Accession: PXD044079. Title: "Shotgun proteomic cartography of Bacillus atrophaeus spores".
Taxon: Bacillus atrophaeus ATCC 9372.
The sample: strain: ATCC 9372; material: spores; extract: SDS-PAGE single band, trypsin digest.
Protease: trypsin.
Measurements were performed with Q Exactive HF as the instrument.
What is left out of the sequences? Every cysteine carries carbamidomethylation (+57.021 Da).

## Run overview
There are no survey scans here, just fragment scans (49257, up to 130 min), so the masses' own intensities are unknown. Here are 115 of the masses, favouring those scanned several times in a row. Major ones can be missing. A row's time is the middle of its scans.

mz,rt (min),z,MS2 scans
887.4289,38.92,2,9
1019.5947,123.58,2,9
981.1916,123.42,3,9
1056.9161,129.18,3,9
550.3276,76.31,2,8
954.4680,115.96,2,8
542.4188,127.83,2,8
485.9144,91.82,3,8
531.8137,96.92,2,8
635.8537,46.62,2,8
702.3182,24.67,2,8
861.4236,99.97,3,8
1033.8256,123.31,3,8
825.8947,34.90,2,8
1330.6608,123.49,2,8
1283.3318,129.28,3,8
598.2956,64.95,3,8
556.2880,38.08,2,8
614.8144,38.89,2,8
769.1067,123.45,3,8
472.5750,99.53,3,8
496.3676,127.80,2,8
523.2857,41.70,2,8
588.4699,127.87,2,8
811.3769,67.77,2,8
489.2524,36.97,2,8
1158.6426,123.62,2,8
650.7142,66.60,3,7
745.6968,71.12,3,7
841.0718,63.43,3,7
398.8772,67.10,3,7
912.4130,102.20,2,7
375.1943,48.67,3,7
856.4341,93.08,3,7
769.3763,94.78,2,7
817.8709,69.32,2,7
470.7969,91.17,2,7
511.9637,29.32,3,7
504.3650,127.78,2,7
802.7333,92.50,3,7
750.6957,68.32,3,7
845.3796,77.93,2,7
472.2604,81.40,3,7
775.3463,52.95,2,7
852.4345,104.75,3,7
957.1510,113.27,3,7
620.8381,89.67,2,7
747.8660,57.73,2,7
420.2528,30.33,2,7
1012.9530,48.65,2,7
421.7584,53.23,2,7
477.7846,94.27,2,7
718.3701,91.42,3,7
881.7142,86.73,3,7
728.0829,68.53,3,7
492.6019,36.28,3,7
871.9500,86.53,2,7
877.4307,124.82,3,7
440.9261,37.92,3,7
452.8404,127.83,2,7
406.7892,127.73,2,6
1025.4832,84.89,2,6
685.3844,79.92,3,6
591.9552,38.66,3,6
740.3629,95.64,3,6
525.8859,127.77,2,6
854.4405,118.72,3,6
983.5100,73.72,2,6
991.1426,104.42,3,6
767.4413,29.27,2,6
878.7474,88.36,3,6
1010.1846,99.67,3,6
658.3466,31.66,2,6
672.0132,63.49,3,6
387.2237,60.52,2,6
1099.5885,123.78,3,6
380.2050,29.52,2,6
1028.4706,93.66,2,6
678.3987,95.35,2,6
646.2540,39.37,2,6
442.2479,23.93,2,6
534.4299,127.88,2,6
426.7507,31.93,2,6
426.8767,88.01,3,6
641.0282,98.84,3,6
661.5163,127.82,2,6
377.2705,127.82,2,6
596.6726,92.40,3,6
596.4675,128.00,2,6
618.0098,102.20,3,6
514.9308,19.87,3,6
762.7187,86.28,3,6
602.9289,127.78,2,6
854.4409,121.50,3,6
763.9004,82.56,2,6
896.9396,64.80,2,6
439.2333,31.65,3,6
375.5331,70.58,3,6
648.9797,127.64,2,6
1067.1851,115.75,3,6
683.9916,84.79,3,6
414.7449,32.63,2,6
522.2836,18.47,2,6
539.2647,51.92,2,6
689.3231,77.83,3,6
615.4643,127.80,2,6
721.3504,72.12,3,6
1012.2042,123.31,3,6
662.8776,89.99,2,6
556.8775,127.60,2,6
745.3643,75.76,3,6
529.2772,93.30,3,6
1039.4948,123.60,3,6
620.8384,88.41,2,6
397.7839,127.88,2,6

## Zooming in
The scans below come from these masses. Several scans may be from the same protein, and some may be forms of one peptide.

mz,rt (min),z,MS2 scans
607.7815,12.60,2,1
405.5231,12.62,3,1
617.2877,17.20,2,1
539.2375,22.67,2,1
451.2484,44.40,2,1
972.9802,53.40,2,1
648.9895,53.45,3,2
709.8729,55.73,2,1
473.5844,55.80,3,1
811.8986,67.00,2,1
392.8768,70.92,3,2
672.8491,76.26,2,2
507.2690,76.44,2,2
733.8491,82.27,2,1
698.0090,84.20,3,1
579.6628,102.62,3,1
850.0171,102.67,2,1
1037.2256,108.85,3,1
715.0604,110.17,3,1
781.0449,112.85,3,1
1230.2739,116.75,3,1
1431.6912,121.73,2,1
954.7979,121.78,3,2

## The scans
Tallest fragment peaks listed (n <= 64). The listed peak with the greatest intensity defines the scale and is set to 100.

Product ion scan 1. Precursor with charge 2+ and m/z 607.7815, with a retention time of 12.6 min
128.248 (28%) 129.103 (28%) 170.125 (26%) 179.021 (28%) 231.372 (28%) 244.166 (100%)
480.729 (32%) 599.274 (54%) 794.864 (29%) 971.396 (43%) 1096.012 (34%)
Fragment annotation:
244.166,y2 +PK
971.396,b8
129.103,y1-H2O
599.274,precursor-NH3++
Best hit: DFDRGENHPK 60%
Source protein: 2,3-bisphosphoglycerate-independent phosphoglycerate mutase (gpmI, A0ABN3ZDW6), if the peptide is right

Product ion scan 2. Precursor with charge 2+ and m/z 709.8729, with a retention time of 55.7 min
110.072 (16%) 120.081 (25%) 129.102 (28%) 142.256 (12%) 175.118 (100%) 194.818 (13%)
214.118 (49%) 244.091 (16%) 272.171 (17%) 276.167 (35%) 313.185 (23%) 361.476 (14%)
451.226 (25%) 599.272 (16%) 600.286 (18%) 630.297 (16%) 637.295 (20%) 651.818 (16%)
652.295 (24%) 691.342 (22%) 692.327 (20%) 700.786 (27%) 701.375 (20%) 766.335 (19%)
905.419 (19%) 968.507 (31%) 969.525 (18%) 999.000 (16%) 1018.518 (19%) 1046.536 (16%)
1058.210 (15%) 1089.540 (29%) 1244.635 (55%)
Fragment annotation:
175.118,y1 +R
451.226,y3 +FE
637.295,y5 +GE
766.335,y6 +E
214.118,b2 +VN
313.185,b3 +V
968.507,b9
1244.635,b11 +FE
905.419,y7-NH3
1089.540,y9-NH3
651.818,y11-NH3++
120.081,Imm-F
Best hit: VNVAIREGEFER 99%
Source protein: 2,3-bisphosphoglycerate-independent phosphoglycerate mutase (gpmI, A0ABN3ZDW6)

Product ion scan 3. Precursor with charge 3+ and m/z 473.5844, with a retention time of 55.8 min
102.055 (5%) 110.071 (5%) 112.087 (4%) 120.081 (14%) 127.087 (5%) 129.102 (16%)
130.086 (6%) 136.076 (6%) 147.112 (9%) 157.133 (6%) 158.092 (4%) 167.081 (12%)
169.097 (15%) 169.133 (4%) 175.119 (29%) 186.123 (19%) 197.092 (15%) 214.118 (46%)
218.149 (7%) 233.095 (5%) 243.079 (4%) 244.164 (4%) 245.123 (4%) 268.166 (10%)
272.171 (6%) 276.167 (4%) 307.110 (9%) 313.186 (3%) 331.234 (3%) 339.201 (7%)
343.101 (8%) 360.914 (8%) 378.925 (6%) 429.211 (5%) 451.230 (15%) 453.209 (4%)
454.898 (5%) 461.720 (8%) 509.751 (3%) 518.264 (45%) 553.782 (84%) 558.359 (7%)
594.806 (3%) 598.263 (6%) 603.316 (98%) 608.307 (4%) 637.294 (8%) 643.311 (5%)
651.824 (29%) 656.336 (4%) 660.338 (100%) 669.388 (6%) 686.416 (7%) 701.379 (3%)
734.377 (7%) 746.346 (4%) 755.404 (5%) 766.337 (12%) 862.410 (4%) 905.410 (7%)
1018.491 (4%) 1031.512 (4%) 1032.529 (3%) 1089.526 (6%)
Same neutral mass as scan 2, in a different charge state and at about the same time. Shared peaks include scan 2's b2, b3, y1, y3, y5 and y6.
Fragment annotation:
175.119,y1 +R
451.230,y3 +FE
637.294,y5 +GE
766.337,y6 +E
461.720,y7++ +R
518.264,y8++ +I
553.782,y9++ +A
603.316,y10++ +V
660.338,y11++ +N
214.118,b2 +VN
313.186,b3 +V
158.092,y1-NH3
905.410,y7-NH3
453.209,y7-NH3++
1018.491,y8-NH3
509.751,y8-NH3++
1089.526,y9-NH3
594.806,y10-NH3++
651.824,y11-NH3++
197.092,b2-NH3
186.123,a2
102.055,Imm-E
112.087,Imm-R-NH3
120.081,Imm-F
Best hit: VNVAIREGEFER 99%
Source protein: 2,3-bisphosphoglycerate-independent phosphoglycerate mutase (gpmI, A0ABN3ZDW6)

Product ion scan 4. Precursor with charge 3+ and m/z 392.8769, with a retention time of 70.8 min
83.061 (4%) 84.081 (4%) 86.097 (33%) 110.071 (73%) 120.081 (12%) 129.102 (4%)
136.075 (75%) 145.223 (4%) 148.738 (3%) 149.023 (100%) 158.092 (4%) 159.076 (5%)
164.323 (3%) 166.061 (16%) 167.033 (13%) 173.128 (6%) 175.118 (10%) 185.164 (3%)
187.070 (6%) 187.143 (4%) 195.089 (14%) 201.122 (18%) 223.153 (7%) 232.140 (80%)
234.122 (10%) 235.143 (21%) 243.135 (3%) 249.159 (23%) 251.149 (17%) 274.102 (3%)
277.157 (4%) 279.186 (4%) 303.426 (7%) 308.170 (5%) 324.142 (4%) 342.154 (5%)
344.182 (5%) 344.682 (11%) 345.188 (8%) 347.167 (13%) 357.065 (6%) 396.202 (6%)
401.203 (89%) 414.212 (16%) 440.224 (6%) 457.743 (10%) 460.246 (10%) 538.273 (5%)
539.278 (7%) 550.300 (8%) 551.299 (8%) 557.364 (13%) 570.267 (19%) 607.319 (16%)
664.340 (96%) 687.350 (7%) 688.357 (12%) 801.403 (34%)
Fragment annotation:
175.118,y1 +R
232.140,y2 +G
347.167,y3 +D
460.246,y4 +L
607.319,y5 +F
664.340,y6 +G
801.403,y7 +H
401.203,y7++
457.743,y8++ +I
539.278,y9++ +Y
158.092,y1-NH3
235.143,a2
195.089,HG internal
223.153,IH-CO internal
249.159,YI-CO internal
251.149,IH internal
277.157,YI internal
308.170,IHG internal
342.154,HGF internal
414.212,YIH internal
86.097,Imm-L/I
110.071,Imm-H
120.081,Imm-F
136.075,Imm-Y
Best hit: VYIHGFLDGR 99%
Source protein: 2,3-bisphosphoglycerate-independent phosphoglycerate mutase (gpmI, A0ABN3ZDW6)

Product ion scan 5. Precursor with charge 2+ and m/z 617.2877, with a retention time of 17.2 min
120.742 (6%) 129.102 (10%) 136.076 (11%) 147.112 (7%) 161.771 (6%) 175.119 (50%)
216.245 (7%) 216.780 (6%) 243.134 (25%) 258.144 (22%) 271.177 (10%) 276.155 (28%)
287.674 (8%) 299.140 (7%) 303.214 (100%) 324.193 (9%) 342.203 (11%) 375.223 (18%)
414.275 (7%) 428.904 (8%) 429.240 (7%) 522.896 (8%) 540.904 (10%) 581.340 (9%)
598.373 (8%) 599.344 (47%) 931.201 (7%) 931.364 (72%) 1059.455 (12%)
Fragment annotation:
175.119,y1 +R
303.214,y2 +K
287.674,y4++ +RD
931.364,b7
1059.455,b8 +K
299.140,a2
136.076,Imm-Y
Best hit: YYSMDRDKR 90%
Source protein: 2,3-bisphosphoglycerate-independent phosphoglycerate mutase (gpmI, A0ABN3ZDW6)

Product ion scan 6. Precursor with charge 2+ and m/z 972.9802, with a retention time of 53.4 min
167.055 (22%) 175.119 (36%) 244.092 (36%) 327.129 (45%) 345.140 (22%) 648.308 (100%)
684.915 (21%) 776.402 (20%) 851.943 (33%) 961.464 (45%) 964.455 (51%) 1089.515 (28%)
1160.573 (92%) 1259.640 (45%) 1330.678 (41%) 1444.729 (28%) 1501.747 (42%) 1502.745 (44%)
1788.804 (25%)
Fragment annotation:
175.119,y1 +R
648.308,y5
776.402,y6 +K
1160.573,y10
1259.640,y11 +V
1330.678,y12 +A
1444.729,y13 +N
1501.747,y14 +G
244.092,b2 +NE
345.140,b3 +T
327.129,b3-H2O
964.455,precursor-NH3++
1502.745,y14 M+1
Best hit: NETVGNAVAQANKPNFDR 99%
Source protein: 2,3-bisphosphoglycerate-independent phosphoglycerate mutase (gpmI, A0ABN3ZDW6)

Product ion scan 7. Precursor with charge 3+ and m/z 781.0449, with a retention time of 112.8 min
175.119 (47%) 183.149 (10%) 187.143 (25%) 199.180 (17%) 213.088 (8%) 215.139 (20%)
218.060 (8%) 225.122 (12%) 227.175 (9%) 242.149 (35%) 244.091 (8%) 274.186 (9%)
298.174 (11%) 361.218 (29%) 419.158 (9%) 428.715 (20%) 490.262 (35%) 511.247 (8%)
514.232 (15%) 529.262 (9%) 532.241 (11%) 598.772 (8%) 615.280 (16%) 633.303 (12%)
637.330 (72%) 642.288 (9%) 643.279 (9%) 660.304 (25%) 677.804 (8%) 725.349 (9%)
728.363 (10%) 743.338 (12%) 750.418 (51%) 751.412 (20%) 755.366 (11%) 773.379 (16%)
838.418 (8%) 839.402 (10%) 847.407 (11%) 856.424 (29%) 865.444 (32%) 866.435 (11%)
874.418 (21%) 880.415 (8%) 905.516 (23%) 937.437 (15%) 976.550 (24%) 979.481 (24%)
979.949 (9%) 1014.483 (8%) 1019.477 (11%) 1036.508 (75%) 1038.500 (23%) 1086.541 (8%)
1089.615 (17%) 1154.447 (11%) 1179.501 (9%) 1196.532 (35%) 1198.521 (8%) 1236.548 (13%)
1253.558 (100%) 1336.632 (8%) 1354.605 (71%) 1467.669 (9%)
Fragment annotation:
175.119,y1 +R
274.186,y2 +V
361.218,y3 +S
490.262,y4 +E
637.330,y5 +F
750.418,y6 +L
865.444,y7 +D
979.481,y8 +N
1036.508,y9 +G
1196.532,y10 +C
598.772,y10++
1253.558,y11 +G
1354.605,y12 +T
677.804,y12++
1467.669,y13 +I
242.149,b2 +IQ
529.262,b5 +TAD
660.304,b6 +M
773.379,b7 +I
1019.477,y9-NH3
1179.501,y10-NH3
1236.548,y11-NH3
725.349,y13-H2O++
225.122,b2-NH3
511.247,b5-H2O
642.288,b6-H2O
643.279,b6-NH3
755.366,b7-H2O
856.424,b8-H2O
187.143,IT-CO internal
215.139,IT internal
218.060,GC internal
419.158,TADM internal
Best hit: IQTADMITITGCGNDLFESVR 99%
Source protein: Lysophospholipase (BATR1942_20770, A0ABN3ZIE5)

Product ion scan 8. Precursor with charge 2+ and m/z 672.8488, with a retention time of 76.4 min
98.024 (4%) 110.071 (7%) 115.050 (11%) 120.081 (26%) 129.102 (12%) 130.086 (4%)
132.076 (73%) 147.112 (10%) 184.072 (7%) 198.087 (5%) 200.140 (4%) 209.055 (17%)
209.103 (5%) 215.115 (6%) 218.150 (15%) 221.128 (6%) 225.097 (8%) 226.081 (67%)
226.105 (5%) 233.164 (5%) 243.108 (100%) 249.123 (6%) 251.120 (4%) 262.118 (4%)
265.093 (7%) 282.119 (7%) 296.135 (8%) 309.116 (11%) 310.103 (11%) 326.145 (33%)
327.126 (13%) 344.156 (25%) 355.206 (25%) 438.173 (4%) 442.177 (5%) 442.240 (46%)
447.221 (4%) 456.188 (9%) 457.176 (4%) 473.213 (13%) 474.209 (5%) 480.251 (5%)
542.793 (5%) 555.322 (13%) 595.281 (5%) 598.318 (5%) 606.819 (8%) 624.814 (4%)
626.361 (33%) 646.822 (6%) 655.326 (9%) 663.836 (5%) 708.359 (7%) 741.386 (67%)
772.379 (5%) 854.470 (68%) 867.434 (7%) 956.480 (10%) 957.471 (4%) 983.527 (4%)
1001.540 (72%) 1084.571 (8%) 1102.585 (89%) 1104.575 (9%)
Fragment annotation:
147.112,y1 +K
218.150,y2 +A
355.206,y3 +H
442.240,y4 +S
555.322,y5 +I
626.361,y6 +A
741.386,y7 +D
854.470,y8 +L
1001.540,y9 +F
1102.585,y10 +T
243.108,b2 +NQ
344.156,b3 +T
129.102,y1-H2O
130.086,y1-NH3
200.140,y2-H2O
983.527,y9-H2O
1084.571,y10-H2O
542.793,y10-H2O++
606.819,y11-H2O++
225.097,b2-H2O
226.081,b2-NH3
326.145,b3-H2O
327.126,b3-NH3
473.213,b4-H2O
215.115,a2
663.836,precursor-H2O++
209.103,HA internal
221.128,TF-CO internal
249.123,TF internal
296.135,SHA internal
447.221,FLDA internal
110.071,Imm-H
120.081,Imm-F
Best hit: NQTFLDAISHAK 99%
Source protein: 2,3-bisphosphoglycerate-independent phosphoglycerate mutase (gpmI, A0ABN3ZDW6)

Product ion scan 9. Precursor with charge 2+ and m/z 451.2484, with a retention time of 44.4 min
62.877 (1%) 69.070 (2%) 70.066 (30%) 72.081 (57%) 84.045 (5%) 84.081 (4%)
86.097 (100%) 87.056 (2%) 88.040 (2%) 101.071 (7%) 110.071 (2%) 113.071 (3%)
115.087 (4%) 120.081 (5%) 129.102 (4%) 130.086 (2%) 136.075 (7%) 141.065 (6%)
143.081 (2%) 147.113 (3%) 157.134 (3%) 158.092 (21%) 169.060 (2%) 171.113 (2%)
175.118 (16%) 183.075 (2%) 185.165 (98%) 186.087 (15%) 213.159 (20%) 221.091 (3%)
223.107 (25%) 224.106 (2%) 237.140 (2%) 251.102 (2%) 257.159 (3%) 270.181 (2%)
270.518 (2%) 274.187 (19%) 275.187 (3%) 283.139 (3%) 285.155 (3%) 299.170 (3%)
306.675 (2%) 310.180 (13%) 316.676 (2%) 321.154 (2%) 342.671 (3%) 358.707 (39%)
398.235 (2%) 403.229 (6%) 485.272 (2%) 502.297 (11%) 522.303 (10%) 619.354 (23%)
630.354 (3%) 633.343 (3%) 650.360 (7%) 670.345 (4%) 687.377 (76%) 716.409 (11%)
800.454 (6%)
Fragment annotation:
175.118,y1 +R
522.303,y4 +YAI
619.354,y5 +P
310.180,y5++
716.409,y6 +P
358.707,y6++
186.087,b2 +NA
283.139,b3 +P
169.060,b2-NH3
87.056,a1
158.092,a2
70.066,Imm-P
86.097,Imm-L/I
136.075,Imm-Y
Best hit: NAPPYAIR 98%
Source protein: Lysophospholipase (BATR1942_20770, A0ABN3ZIE5)
Apparently also in the isolation window: VIGQVEVR/2 at m/z 450.27, with b2 213.159, b3 270.181, y2 274.187, b4 398.235, y3 403.229, y4 502.297, y5 630.354, y6 687.377

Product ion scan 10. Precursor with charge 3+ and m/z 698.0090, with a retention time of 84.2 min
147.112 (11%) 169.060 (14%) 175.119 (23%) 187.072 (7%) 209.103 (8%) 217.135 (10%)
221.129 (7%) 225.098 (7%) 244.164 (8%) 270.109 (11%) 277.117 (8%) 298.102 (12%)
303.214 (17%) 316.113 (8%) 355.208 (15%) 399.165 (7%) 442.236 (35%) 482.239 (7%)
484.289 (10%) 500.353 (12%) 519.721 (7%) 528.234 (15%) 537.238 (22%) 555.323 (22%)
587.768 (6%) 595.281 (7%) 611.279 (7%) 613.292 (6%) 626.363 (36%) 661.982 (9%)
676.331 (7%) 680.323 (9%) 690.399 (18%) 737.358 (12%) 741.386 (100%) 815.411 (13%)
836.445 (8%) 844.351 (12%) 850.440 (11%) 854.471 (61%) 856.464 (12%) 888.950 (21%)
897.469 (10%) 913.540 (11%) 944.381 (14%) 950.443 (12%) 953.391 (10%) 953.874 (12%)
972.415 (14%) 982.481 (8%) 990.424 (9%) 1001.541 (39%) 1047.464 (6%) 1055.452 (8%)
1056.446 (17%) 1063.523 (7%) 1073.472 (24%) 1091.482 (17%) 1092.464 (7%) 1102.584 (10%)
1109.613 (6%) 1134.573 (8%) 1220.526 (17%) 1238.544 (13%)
Compared with scan 8, this peptide measures about 747.32 Da heavier. The peaks in common include that scan's y3, y4, y5, y6, y7, y8, y9 and y10. Moved by the same mass: scan 8's b2 to 990.424 (b8 here), b3 to 1091.482 (b9 here).
Fragment annotation:
147.112,y1 +K
355.208,y3 +HA
442.236,y4 +S
555.323,y5 +I
626.363,y6 +A
741.386,y7 +D
854.471,y8 +L
1001.541,y9 +F
1102.584,y10 +T
815.411,y14++
888.950,y15++ +F
187.072,b2 +EG
316.113,b3 +E
990.424,b8
1091.482,b9 +T
1238.544,b10 +F
169.060,b2-H2O
298.102,b3-H2O
844.351,b7-H2O
972.415,b8-H2O
1073.472,b9-H2O
537.238,b9-H2O++
1220.526,b10-H2O
209.103,HA internal
225.098,SH internal
277.117,EF internal
Best hit: EGEFERNQTFLDAISHAK 99%
Source protein: 2,3-bisphosphoglycerate-independent phosphoglycerate mutase (gpmI, A0ABN3ZDW6)

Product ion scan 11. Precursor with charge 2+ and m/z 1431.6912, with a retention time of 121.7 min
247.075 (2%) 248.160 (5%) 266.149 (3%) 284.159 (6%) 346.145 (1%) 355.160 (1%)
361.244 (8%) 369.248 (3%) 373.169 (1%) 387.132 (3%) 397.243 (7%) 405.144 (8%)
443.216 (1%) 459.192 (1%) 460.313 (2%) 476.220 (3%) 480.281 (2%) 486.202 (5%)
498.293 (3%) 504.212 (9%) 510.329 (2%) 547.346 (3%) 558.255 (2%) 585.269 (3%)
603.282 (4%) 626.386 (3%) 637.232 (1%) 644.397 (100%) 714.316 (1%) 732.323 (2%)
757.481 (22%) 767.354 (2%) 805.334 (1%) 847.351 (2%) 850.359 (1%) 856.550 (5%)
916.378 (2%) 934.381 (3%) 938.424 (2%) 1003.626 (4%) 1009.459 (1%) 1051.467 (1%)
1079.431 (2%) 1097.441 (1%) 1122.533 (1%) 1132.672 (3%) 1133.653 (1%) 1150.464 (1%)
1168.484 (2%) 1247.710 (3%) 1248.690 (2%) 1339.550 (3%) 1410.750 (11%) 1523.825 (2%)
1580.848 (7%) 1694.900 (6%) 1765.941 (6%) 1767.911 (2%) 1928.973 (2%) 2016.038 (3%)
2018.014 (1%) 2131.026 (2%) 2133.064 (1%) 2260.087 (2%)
Fragment annotation:
248.160,y2 +TK
361.244,y3 +I
460.313,y4 +V
547.346,y5 +S
644.397,y6 +P
757.481,y7 +I
856.550,y8 +V
1003.626,y9 +F
1132.672,y10 +E
1410.750,y12 +YD
1523.825,y13 +I
1580.848,y14 +G
1694.900,y15 +N
1765.941,y16 +A
1928.973,y17 +Y
2016.038,y18 +S
2260.087,y20 +ED
405.144,b4
504.212,b5 +V
603.282,b6 +V
732.323,b7 +E
847.351,b8 +D
934.381,b9 +S
1097.441,b10 +Y
1168.484,b11 +A
1339.550,b13 +NG
626.386,y6-H2O
387.132,b4-H2O
486.202,b5-H2O
585.269,b6-H2O
714.316,b7-H2O
916.378,b9-H2O
1079.431,b10-H2O
1150.464,b11-H2O
476.220,a5
247.075,MD internal
266.149,PSV-H2O internal
284.159,PSV internal
346.145,MDV internal
397.243,VIPS internal
443.216,DVVE internal
498.293,PSVIT internal
Best hit: SAMDVVEDSYANGIYDEFVIPSVITK 99%
Source protein: 2,3-bisphosphoglycerate-independent phosphoglycerate mutase (gpmI, A0ABN3ZDW6)

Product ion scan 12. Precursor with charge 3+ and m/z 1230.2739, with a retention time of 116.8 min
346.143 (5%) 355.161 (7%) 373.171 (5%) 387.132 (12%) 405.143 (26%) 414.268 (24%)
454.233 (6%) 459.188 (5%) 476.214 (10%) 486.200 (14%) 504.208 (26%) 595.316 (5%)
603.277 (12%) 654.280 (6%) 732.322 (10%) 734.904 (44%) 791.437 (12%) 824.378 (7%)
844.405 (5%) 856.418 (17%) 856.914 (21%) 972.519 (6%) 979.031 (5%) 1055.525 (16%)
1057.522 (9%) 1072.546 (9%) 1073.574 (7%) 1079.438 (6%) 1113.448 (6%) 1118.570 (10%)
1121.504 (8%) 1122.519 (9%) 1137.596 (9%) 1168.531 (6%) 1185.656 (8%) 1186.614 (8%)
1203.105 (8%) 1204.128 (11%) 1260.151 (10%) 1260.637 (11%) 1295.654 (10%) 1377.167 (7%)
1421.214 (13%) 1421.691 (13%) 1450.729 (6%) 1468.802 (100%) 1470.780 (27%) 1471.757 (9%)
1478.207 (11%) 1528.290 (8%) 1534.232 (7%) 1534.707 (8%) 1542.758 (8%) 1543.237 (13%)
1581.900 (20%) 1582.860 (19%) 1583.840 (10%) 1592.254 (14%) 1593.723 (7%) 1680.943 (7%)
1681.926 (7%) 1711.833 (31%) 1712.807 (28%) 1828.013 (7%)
Fragment annotation:
414.268,y4
1072.546,y10
1185.656,y11 +I
1468.802,y14 +PSV
734.904,y14++
1581.900,y15 +I
791.437,y15++
1680.943,y16 +V
1828.013,y17 +F
979.031,y18++ +E
1260.151,y23++
1295.654,y24++ +A
1478.207,y27++ +DSY
1542.758,y28++ +E
405.143,b4
504.208,b5 +V
603.277,b6 +V
732.322,b7 +E
1055.525,y10-NH3
1534.232,y28-NH3++
387.132,b4-H2O
486.200,b5-H2O
1079.438,b10-H2O
476.214,a5
346.143,MDV internal
Best hit: SAMDVVEDSYANGIYDEFVIPSVITKENGEPVAK via the M+2 peak 65% or SAMDVVEDSYAN(+0.98)GIYDEFVIPSVITKENGEPVAK via the M+1 peak 25%
A deamidated peptide is hard to tell from a heavier isotope of the unmodified one.
Source protein: 2,3-bisphosphoglycerate-independent phosphoglycerate mutase (gpmI, A0ABN3ZDW6)

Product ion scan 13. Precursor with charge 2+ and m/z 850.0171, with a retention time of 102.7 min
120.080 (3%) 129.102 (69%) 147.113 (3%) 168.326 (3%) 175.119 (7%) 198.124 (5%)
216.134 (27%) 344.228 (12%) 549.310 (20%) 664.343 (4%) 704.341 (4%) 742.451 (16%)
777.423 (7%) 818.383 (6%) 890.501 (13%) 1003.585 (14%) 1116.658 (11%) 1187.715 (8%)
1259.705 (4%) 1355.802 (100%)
Fragment annotation:
175.119,y1 +R
549.310,y5
664.343,y6 +D
777.423,y7 +L
890.501,y8 +I
1003.585,y9 +I
1116.658,y10 +L
1187.715,y11 +A
1355.802,y13 +PA
742.451,y14++ +K
216.134,b2 +SK
344.228,b3 +K
198.124,b2-H2O
120.080,Imm-F
Best hit: SKKPAALIILDGFGLR 99%
Source protein: 2,3-bisphosphoglycerate-independent phosphoglycerate mutase (gpmI, A0ABN3ZDW6)

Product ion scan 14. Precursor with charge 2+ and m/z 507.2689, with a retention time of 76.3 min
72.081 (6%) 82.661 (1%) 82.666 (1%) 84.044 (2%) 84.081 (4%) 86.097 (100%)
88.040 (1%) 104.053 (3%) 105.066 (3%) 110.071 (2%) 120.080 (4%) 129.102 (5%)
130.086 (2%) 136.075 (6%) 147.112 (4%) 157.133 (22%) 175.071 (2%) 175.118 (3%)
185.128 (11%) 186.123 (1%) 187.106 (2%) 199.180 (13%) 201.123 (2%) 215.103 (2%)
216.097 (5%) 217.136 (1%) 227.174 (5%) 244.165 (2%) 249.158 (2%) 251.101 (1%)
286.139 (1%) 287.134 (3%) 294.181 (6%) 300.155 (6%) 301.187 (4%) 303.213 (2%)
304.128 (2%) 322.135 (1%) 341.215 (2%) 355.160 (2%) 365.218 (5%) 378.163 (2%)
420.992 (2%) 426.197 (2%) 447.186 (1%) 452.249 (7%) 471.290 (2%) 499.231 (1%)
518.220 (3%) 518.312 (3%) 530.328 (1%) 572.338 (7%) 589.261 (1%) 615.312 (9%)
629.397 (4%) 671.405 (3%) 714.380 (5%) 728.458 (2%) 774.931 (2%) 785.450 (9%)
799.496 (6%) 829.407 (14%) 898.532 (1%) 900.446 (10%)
Fragment annotation:
147.112,y1 +K
294.181,y2 +F
365.218,y3 +A
452.249,y4 +S
615.312,y5 +Y
714.380,y6 +V
829.407,y7 +D
900.446,y8 +A
185.128,b2 +IA
300.155,b3 +D
129.102,y1-H2O
130.086,y1-NH3
157.133,a2
187.106,DV-CO internal
215.103,DV internal
251.101,YS internal
286.139,ADV internal
378.163,DVY internal
72.081,Imm-V
84.081,Imm-K-NH3
86.097,Imm-L/I
88.040,Imm-D
120.080,Imm-F
136.075,Imm-Y
Best hit: IADVYSAFK 99%
Source protein: Lysophospholipase (BATR1942_20770, A0ABN3ZIE5)

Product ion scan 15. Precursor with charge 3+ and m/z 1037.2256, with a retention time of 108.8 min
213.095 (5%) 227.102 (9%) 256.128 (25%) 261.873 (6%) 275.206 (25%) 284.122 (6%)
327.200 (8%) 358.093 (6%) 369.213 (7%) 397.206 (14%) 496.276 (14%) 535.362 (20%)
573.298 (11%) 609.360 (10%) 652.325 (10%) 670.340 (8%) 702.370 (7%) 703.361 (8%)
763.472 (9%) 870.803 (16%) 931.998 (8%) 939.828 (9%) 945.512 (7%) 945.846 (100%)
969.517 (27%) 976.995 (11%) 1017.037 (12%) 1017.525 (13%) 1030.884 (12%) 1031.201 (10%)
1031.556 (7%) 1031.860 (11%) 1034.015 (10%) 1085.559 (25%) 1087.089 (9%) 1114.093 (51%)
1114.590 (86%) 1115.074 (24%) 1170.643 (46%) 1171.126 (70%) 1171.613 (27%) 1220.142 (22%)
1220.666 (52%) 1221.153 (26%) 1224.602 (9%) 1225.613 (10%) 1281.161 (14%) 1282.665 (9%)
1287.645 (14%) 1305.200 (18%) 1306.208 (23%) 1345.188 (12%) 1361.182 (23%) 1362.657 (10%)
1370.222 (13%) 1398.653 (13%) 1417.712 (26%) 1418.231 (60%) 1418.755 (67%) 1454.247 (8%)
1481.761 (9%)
Fragment annotation: no ion series assigned
Best hit: no reliable match

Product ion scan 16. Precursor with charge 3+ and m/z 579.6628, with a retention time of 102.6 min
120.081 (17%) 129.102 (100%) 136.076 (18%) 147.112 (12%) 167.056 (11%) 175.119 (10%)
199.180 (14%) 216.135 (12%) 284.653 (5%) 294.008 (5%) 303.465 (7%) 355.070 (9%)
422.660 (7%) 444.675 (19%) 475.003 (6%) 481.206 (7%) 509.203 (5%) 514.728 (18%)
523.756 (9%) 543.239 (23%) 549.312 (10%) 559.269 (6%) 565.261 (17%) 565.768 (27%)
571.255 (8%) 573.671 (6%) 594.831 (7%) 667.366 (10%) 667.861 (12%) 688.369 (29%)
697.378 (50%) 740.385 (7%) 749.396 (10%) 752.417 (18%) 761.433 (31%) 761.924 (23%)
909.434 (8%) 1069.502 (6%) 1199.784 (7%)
Fragment annotation:
175.119,y1 +R
549.312,y5
697.378,y13++
761.433,y14++ +K
216.135,b2 +SK
594.831,b11++
752.417,y14-H2O++
688.369,b13-NH3++
120.081,Imm-F
Best hit: SKKPAALIILDGFGLR with a calcium ion in place of two protons (+37.947 Da) (unlocalised) 40%
Source protein: 2,3-bisphosphoglycerate-independent phosphoglycerate mutase (gpmI, A0ABN3ZDW6), if the peptide is right

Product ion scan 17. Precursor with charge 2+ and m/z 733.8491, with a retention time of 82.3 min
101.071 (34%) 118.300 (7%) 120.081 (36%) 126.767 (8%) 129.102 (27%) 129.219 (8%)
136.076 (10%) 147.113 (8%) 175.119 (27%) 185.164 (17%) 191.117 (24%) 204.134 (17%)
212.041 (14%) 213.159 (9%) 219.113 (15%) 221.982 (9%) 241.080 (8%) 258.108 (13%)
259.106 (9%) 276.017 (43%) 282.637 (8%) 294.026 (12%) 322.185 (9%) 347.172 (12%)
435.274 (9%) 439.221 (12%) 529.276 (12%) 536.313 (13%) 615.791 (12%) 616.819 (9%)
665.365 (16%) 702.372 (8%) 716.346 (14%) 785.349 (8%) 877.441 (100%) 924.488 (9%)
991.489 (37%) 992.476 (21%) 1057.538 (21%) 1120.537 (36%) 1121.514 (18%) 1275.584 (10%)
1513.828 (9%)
Fragment annotation:
175.119,y1 +R
322.185,y2 +F
435.274,y3 +I
536.313,y4 +T
665.365,y5 +E
877.441,y7 +PD
439.221,y7++
991.489,y8 +N
1120.537,y9 +E
219.113,b2 +AF
347.172,b3 +Q
615.791,y10-H2O++
191.117,a2
258.108,QE internal
101.071,Imm-Q
120.081,Imm-F
Best hit: AFQENPDETIFR 99%
Source protein: Lysophospholipase (BATR1942_20770, A0ABN3ZIE5)

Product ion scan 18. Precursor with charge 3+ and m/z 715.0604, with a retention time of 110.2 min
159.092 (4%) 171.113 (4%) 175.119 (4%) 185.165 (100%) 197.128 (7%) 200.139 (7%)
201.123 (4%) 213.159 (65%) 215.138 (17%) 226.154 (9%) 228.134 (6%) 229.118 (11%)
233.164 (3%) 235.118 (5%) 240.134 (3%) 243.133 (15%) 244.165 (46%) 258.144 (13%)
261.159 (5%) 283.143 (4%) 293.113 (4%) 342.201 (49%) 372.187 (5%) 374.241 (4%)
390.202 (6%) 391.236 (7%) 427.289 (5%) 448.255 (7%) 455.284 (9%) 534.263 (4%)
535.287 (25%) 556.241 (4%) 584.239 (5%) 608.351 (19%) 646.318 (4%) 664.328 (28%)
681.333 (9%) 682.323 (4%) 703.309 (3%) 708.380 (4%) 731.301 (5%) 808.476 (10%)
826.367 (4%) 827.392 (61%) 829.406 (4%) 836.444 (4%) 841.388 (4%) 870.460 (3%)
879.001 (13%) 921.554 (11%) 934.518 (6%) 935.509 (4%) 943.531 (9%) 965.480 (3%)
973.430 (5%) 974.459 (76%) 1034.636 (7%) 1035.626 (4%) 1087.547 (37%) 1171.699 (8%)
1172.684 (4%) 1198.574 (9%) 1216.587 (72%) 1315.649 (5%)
Fragment annotation:
374.241,y3 +VQK
608.351,y5 +PH
808.476,y7 +SL
921.554,y8 +L
1034.636,y9 +L
1171.699,y10 +H
879.001,y15++
943.531,y16++ +E
258.144,b3 +SGL
934.518,y16-H2O++
240.134,b3-H2O
841.388,b8-H2O
Best hit: SGLETEEILHLLSLPHVQK 90%
Source protein: Lysophospholipase (BATR1942_20770, A0ABN3ZIE5)
Apparently also in the isolation window: LVELFYESGFPK/2 at m/z 714.87, with b2 213.159, y2 244.165, b3 342.201, y3 391.236, y4 448.255, y5 535.287, y6 664.328, y7 827.392, y8 974.459, y9 1087.547, y10 1216.587

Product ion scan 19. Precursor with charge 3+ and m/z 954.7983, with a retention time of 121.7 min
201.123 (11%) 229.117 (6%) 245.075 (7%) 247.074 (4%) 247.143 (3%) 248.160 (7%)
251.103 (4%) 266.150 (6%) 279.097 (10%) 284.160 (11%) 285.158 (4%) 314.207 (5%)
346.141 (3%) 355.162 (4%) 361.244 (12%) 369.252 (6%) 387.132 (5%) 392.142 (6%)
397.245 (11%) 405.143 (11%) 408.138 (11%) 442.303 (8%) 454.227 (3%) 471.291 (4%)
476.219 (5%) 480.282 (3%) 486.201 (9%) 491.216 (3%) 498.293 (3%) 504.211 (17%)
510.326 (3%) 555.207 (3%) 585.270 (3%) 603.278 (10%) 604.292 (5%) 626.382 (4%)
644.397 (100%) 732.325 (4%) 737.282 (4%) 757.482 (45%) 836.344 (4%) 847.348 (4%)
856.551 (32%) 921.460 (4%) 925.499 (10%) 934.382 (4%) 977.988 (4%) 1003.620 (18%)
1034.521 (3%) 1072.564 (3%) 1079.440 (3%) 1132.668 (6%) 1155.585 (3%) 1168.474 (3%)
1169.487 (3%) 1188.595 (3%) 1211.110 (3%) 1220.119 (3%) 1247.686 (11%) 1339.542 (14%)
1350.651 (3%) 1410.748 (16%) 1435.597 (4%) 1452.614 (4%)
The same neutral mass as scan 11, in a different charge state and at about the same time. Shared peaks include scan 11's y2, y3, y6, y7, y8, y9, y10 and y12.
Fragment annotation:
248.160,y2 +TK
361.244,y3 +I
644.397,y6 +PSV
757.482,y7 +I
856.551,y8 +V
1003.620,y9 +F
1132.668,y10 +E
1247.686,y11 +D
1410.748,y12 +Y
405.143,b4
504.211,b5 +V
603.278,b6 +V
732.325,b7 +E
847.348,b8 +D
934.382,b9 +S
1168.474,b11 +YA
1339.542,b13 +NG
1452.614,b14 +I
442.303,y4-H2O
626.382,y6-H2O
387.132,b4-H2O
486.201,b5-H2O
585.270,b6-H2O
1079.440,b10-H2O
1435.597,b14-NH3
476.219,a5
201.123,VE-CO internal
229.117,VE internal
245.075,ED internal
247.074,MD internal
247.143,FV internal
251.103,SY internal
266.150,PSV-H2O internal
279.097,YD internal
284.160,PSV internal
285.158,NGI internal
314.207,VIT internal
346.141,MDV internal
392.142,DEF internal
397.245,VIPS internal
408.138,YDE internal
491.216,DEFV internal
498.293,PSVIT internal
555.207,YDEF internal
1169.487,b11 M+1
Best hit: SAMDVVEDSYANGIYDEFVIPSVITK 99%
Source protein: 2,3-bisphosphoglycerate-independent phosphoglycerate mutase (gpmI, A0ABN3ZDW6)

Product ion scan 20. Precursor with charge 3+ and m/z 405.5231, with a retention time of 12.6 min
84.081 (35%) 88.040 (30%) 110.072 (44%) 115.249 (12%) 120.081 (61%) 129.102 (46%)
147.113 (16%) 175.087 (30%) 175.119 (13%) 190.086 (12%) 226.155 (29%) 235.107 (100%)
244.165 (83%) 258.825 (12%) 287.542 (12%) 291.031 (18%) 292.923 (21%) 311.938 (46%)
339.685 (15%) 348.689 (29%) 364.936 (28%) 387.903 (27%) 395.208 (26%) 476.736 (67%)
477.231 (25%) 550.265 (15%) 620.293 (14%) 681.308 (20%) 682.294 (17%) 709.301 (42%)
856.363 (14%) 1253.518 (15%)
Fragment annotation:
147.113,y1 +K
244.165,y2 +P
476.736,y8++
550.265,y9++ +F
129.102,y1-H2O
226.155,y2-H2O
88.040,a1
235.107,a2
84.081,Imm-K-NH3
110.072,Imm-H
120.081,Imm-F
Best hit: DFDRGENHPK 90%
Source protein: 2,3-bisphosphoglycerate-independent phosphoglycerate mutase (gpmI, A0ABN3ZDW6)

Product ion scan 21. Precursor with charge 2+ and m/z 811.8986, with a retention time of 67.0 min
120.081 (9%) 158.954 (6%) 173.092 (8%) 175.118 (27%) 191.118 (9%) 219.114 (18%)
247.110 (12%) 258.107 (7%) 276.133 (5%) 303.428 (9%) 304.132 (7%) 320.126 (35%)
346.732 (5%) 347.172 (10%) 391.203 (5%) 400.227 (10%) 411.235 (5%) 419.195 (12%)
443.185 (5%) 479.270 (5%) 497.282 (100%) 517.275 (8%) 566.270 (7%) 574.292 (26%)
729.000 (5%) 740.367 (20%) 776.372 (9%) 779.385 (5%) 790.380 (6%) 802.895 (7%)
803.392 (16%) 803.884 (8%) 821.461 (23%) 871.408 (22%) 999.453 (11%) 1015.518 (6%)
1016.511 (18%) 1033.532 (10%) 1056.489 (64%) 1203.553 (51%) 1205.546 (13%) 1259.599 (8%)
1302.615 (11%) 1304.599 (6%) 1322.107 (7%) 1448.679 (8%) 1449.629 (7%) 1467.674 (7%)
Relative to scan 17, the neutral mass is about 156.10 Da heavier. Recurring here: scan 17's b2, b3 and y1. Moved by the same mass, divided by the ion's charge: scan 17's y5 to 821.461 (y6 here), y7 to 1033.532 (y8 here), y7++ to 517.275 (y8++ here).
Fragment annotation:
175.118,y1 +R
821.461,y6
411.235,y6++
1033.532,y8 +PD
517.275,y8++
574.292,y9++ +N
776.372,y12++ +FQE
219.114,b2 +AF
347.172,b3 +Q
1448.679,b12
1015.518,y8-H2O
1016.511,y8-NH3
1259.599,y10-NH3
191.118,a2
802.895,precursor-H2O++
803.392,precursor-NH3++
120.081,Imm-F
Best hit: AFQENPDETIFRR 99%
Source protein: Lysophospholipase (BATR1942_20770, A0ABN3ZIE5)
Apparently also in the isolation window: TAM(+15.99)VFGQMNEPPGAR/2 at m/z 811.38, with b2 173.092, b3 320.126, y4 400.227, b4 419.195, y5 497.282, y7 740.367, y8 871.408, y10 1056.489, y11 1203.553, y12 1302.615

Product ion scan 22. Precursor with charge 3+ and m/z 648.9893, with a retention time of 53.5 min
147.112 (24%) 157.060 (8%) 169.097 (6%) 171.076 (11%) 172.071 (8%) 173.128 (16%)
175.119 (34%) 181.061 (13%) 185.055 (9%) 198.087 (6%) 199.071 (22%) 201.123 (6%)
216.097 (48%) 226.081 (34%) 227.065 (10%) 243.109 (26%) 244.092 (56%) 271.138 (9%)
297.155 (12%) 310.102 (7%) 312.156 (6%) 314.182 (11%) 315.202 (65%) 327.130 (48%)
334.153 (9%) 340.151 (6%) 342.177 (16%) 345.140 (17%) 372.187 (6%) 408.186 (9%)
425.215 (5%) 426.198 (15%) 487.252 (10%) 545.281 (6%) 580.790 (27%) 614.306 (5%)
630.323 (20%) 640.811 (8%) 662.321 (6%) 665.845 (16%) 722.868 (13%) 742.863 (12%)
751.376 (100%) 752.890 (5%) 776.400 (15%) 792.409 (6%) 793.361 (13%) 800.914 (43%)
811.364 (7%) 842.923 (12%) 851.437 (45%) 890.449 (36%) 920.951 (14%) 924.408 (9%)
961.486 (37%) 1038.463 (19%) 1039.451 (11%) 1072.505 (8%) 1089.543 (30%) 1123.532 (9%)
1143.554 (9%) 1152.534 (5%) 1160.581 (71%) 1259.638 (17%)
Same neutral mass as scan 6, at another charge and at about the same time. The peaks in common include that scan's b2, b3, y1, y6, y10 and y11.
Fragment annotation:
175.119,y1 +R
776.400,y6
890.449,y7 +N
961.486,y8 +A
1089.543,y9 +Q
545.281,y9++
1160.581,y10 +A
580.790,y10++
1259.638,y11 +V
630.323,y11++
665.845,y12++ +A
722.868,y13++ +N
751.376,y14++ +G
800.914,y15++ +V
851.437,y16++ +T
244.092,b2 +NE
345.140,b3 +T
1072.505,y9-NH3
1143.554,y10-NH3
742.863,y14-NH3++
792.409,y15-NH3++
842.923,y16-NH3++
226.081,b2-H2O
227.065,b2-NH3
327.130,b3-H2O
426.198,b4-H2O
1152.534,b12-NH3
640.811,b13-NH3++
216.097,a2
172.071,GN internal
173.128,TV-CO internal
201.123,TV internal
243.109,GNA internal
271.138,VGN internal
314.182,ANK internal
342.177,VGNA internal
372.187,TVGN internal
Best hit: NETVGNAVAQANKPNFDR 99%
Source protein: 2,3-bisphosphoglycerate-independent phosphoglycerate mutase (gpmI, A0ABN3ZDW6)

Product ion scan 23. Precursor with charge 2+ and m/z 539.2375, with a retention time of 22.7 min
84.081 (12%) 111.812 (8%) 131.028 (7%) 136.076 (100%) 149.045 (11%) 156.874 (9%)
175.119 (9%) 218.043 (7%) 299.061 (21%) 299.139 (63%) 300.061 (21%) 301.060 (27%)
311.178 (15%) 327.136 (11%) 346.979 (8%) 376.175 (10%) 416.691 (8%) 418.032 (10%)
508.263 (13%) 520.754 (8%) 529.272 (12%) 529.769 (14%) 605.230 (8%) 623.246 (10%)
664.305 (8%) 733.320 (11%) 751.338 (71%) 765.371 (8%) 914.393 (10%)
Fragment annotation:
664.305,y5
751.338,y6 +S
376.175,y6++
914.393,y7 +Y
327.136,b2 +YY
733.320,y6-H2O
299.139,a2
84.081,Imm-K-NH3
136.076,Imm-Y
Best hit: YYSMDRDK 90%
Source protein: 2,3-bisphosphoglycerate-independent phosphoglycerate mutase (gpmI, A0ABN3ZDW6)

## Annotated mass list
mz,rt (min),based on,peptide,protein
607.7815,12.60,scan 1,DFDRGENHPK (uncertain),"gpmI, if the peptide is right"
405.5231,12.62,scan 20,DFDRGENHPK,gpmI
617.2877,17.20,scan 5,YYSMDRDKR,gpmI
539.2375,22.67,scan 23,YYSMDRDK,gpmI
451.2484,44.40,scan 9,NAPPYAIR,Lysophospholipase (A0ABN3ZIE5)
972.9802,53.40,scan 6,NETVGNAVAQANKPNFDR,gpmI
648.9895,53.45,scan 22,NETVGNAVAQANKPNFDR,gpmI
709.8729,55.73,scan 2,VNVAIREGEFER,gpmI
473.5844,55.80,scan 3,VNVAIREGEFER,gpmI
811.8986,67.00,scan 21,AFQENPDETIFRR,Lysophospholipase (A0ABN3ZIE5)
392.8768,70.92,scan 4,VYIHGFLDGR,gpmI
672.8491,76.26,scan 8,NQTFLDAISHAK,gpmI
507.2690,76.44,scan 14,IADVYSAFK,Lysophospholipase (A0ABN3ZIE5)
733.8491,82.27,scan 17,AFQENPDETIFR,Lysophospholipase (A0ABN3ZIE5)
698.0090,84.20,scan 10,EGEFERNQTFLDAISHAK,gpmI
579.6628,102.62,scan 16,"SKKPAALIILDGFGLR, carrying a calcium ion in place of two protons (+37.947 Da) at an undetermined site (only a guess)","gpmI, if the peptide is right"
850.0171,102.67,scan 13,SKKPAALIILDGFGLR,gpmI
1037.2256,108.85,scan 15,unknown,-
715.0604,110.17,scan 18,SGLETEEILHLLSLPHVQK,Lysophospholipase (A0ABN3ZIE5)
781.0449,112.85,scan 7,IQTADMITITGCGNDLFESVR,Lysophospholipase (A0ABN3ZIE5)
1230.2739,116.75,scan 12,SAMDVVEDSYANGIYDEFVIPSVITKENGEPVAK via the M+2 peak (uncertain),gpmI
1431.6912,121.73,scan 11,SAMDVVEDSYANGIYDEFVIPSVITK,gpmI
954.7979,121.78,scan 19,SAMDVVEDSYANGIYDEFVIPSVITK,gpmI

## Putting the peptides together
- Scans 2, 3, 4, 5, 6, 8, 10, 11, 12, 13, 19, 20, 22 and 23: 11 peptides of 2,3-bisphosphoglycerate-independent phosphoglycerate mutase (gpmI, A0ABN3ZDW6). These scans cover residues 2-35, 82-105, 144-153, 186-194, 215-248 and 279-288 of its 511 residues. Scans 1 and 16 may belong here too.
- Scans 7, 9, 14, 17, 18 and 21: 6 peptides of Lysophospholipase (BATR1942_20770, A0ABN3ZIE5). These scans cover residues 49-67, 69-102, 125-132 and 168-176 of its 212 residues.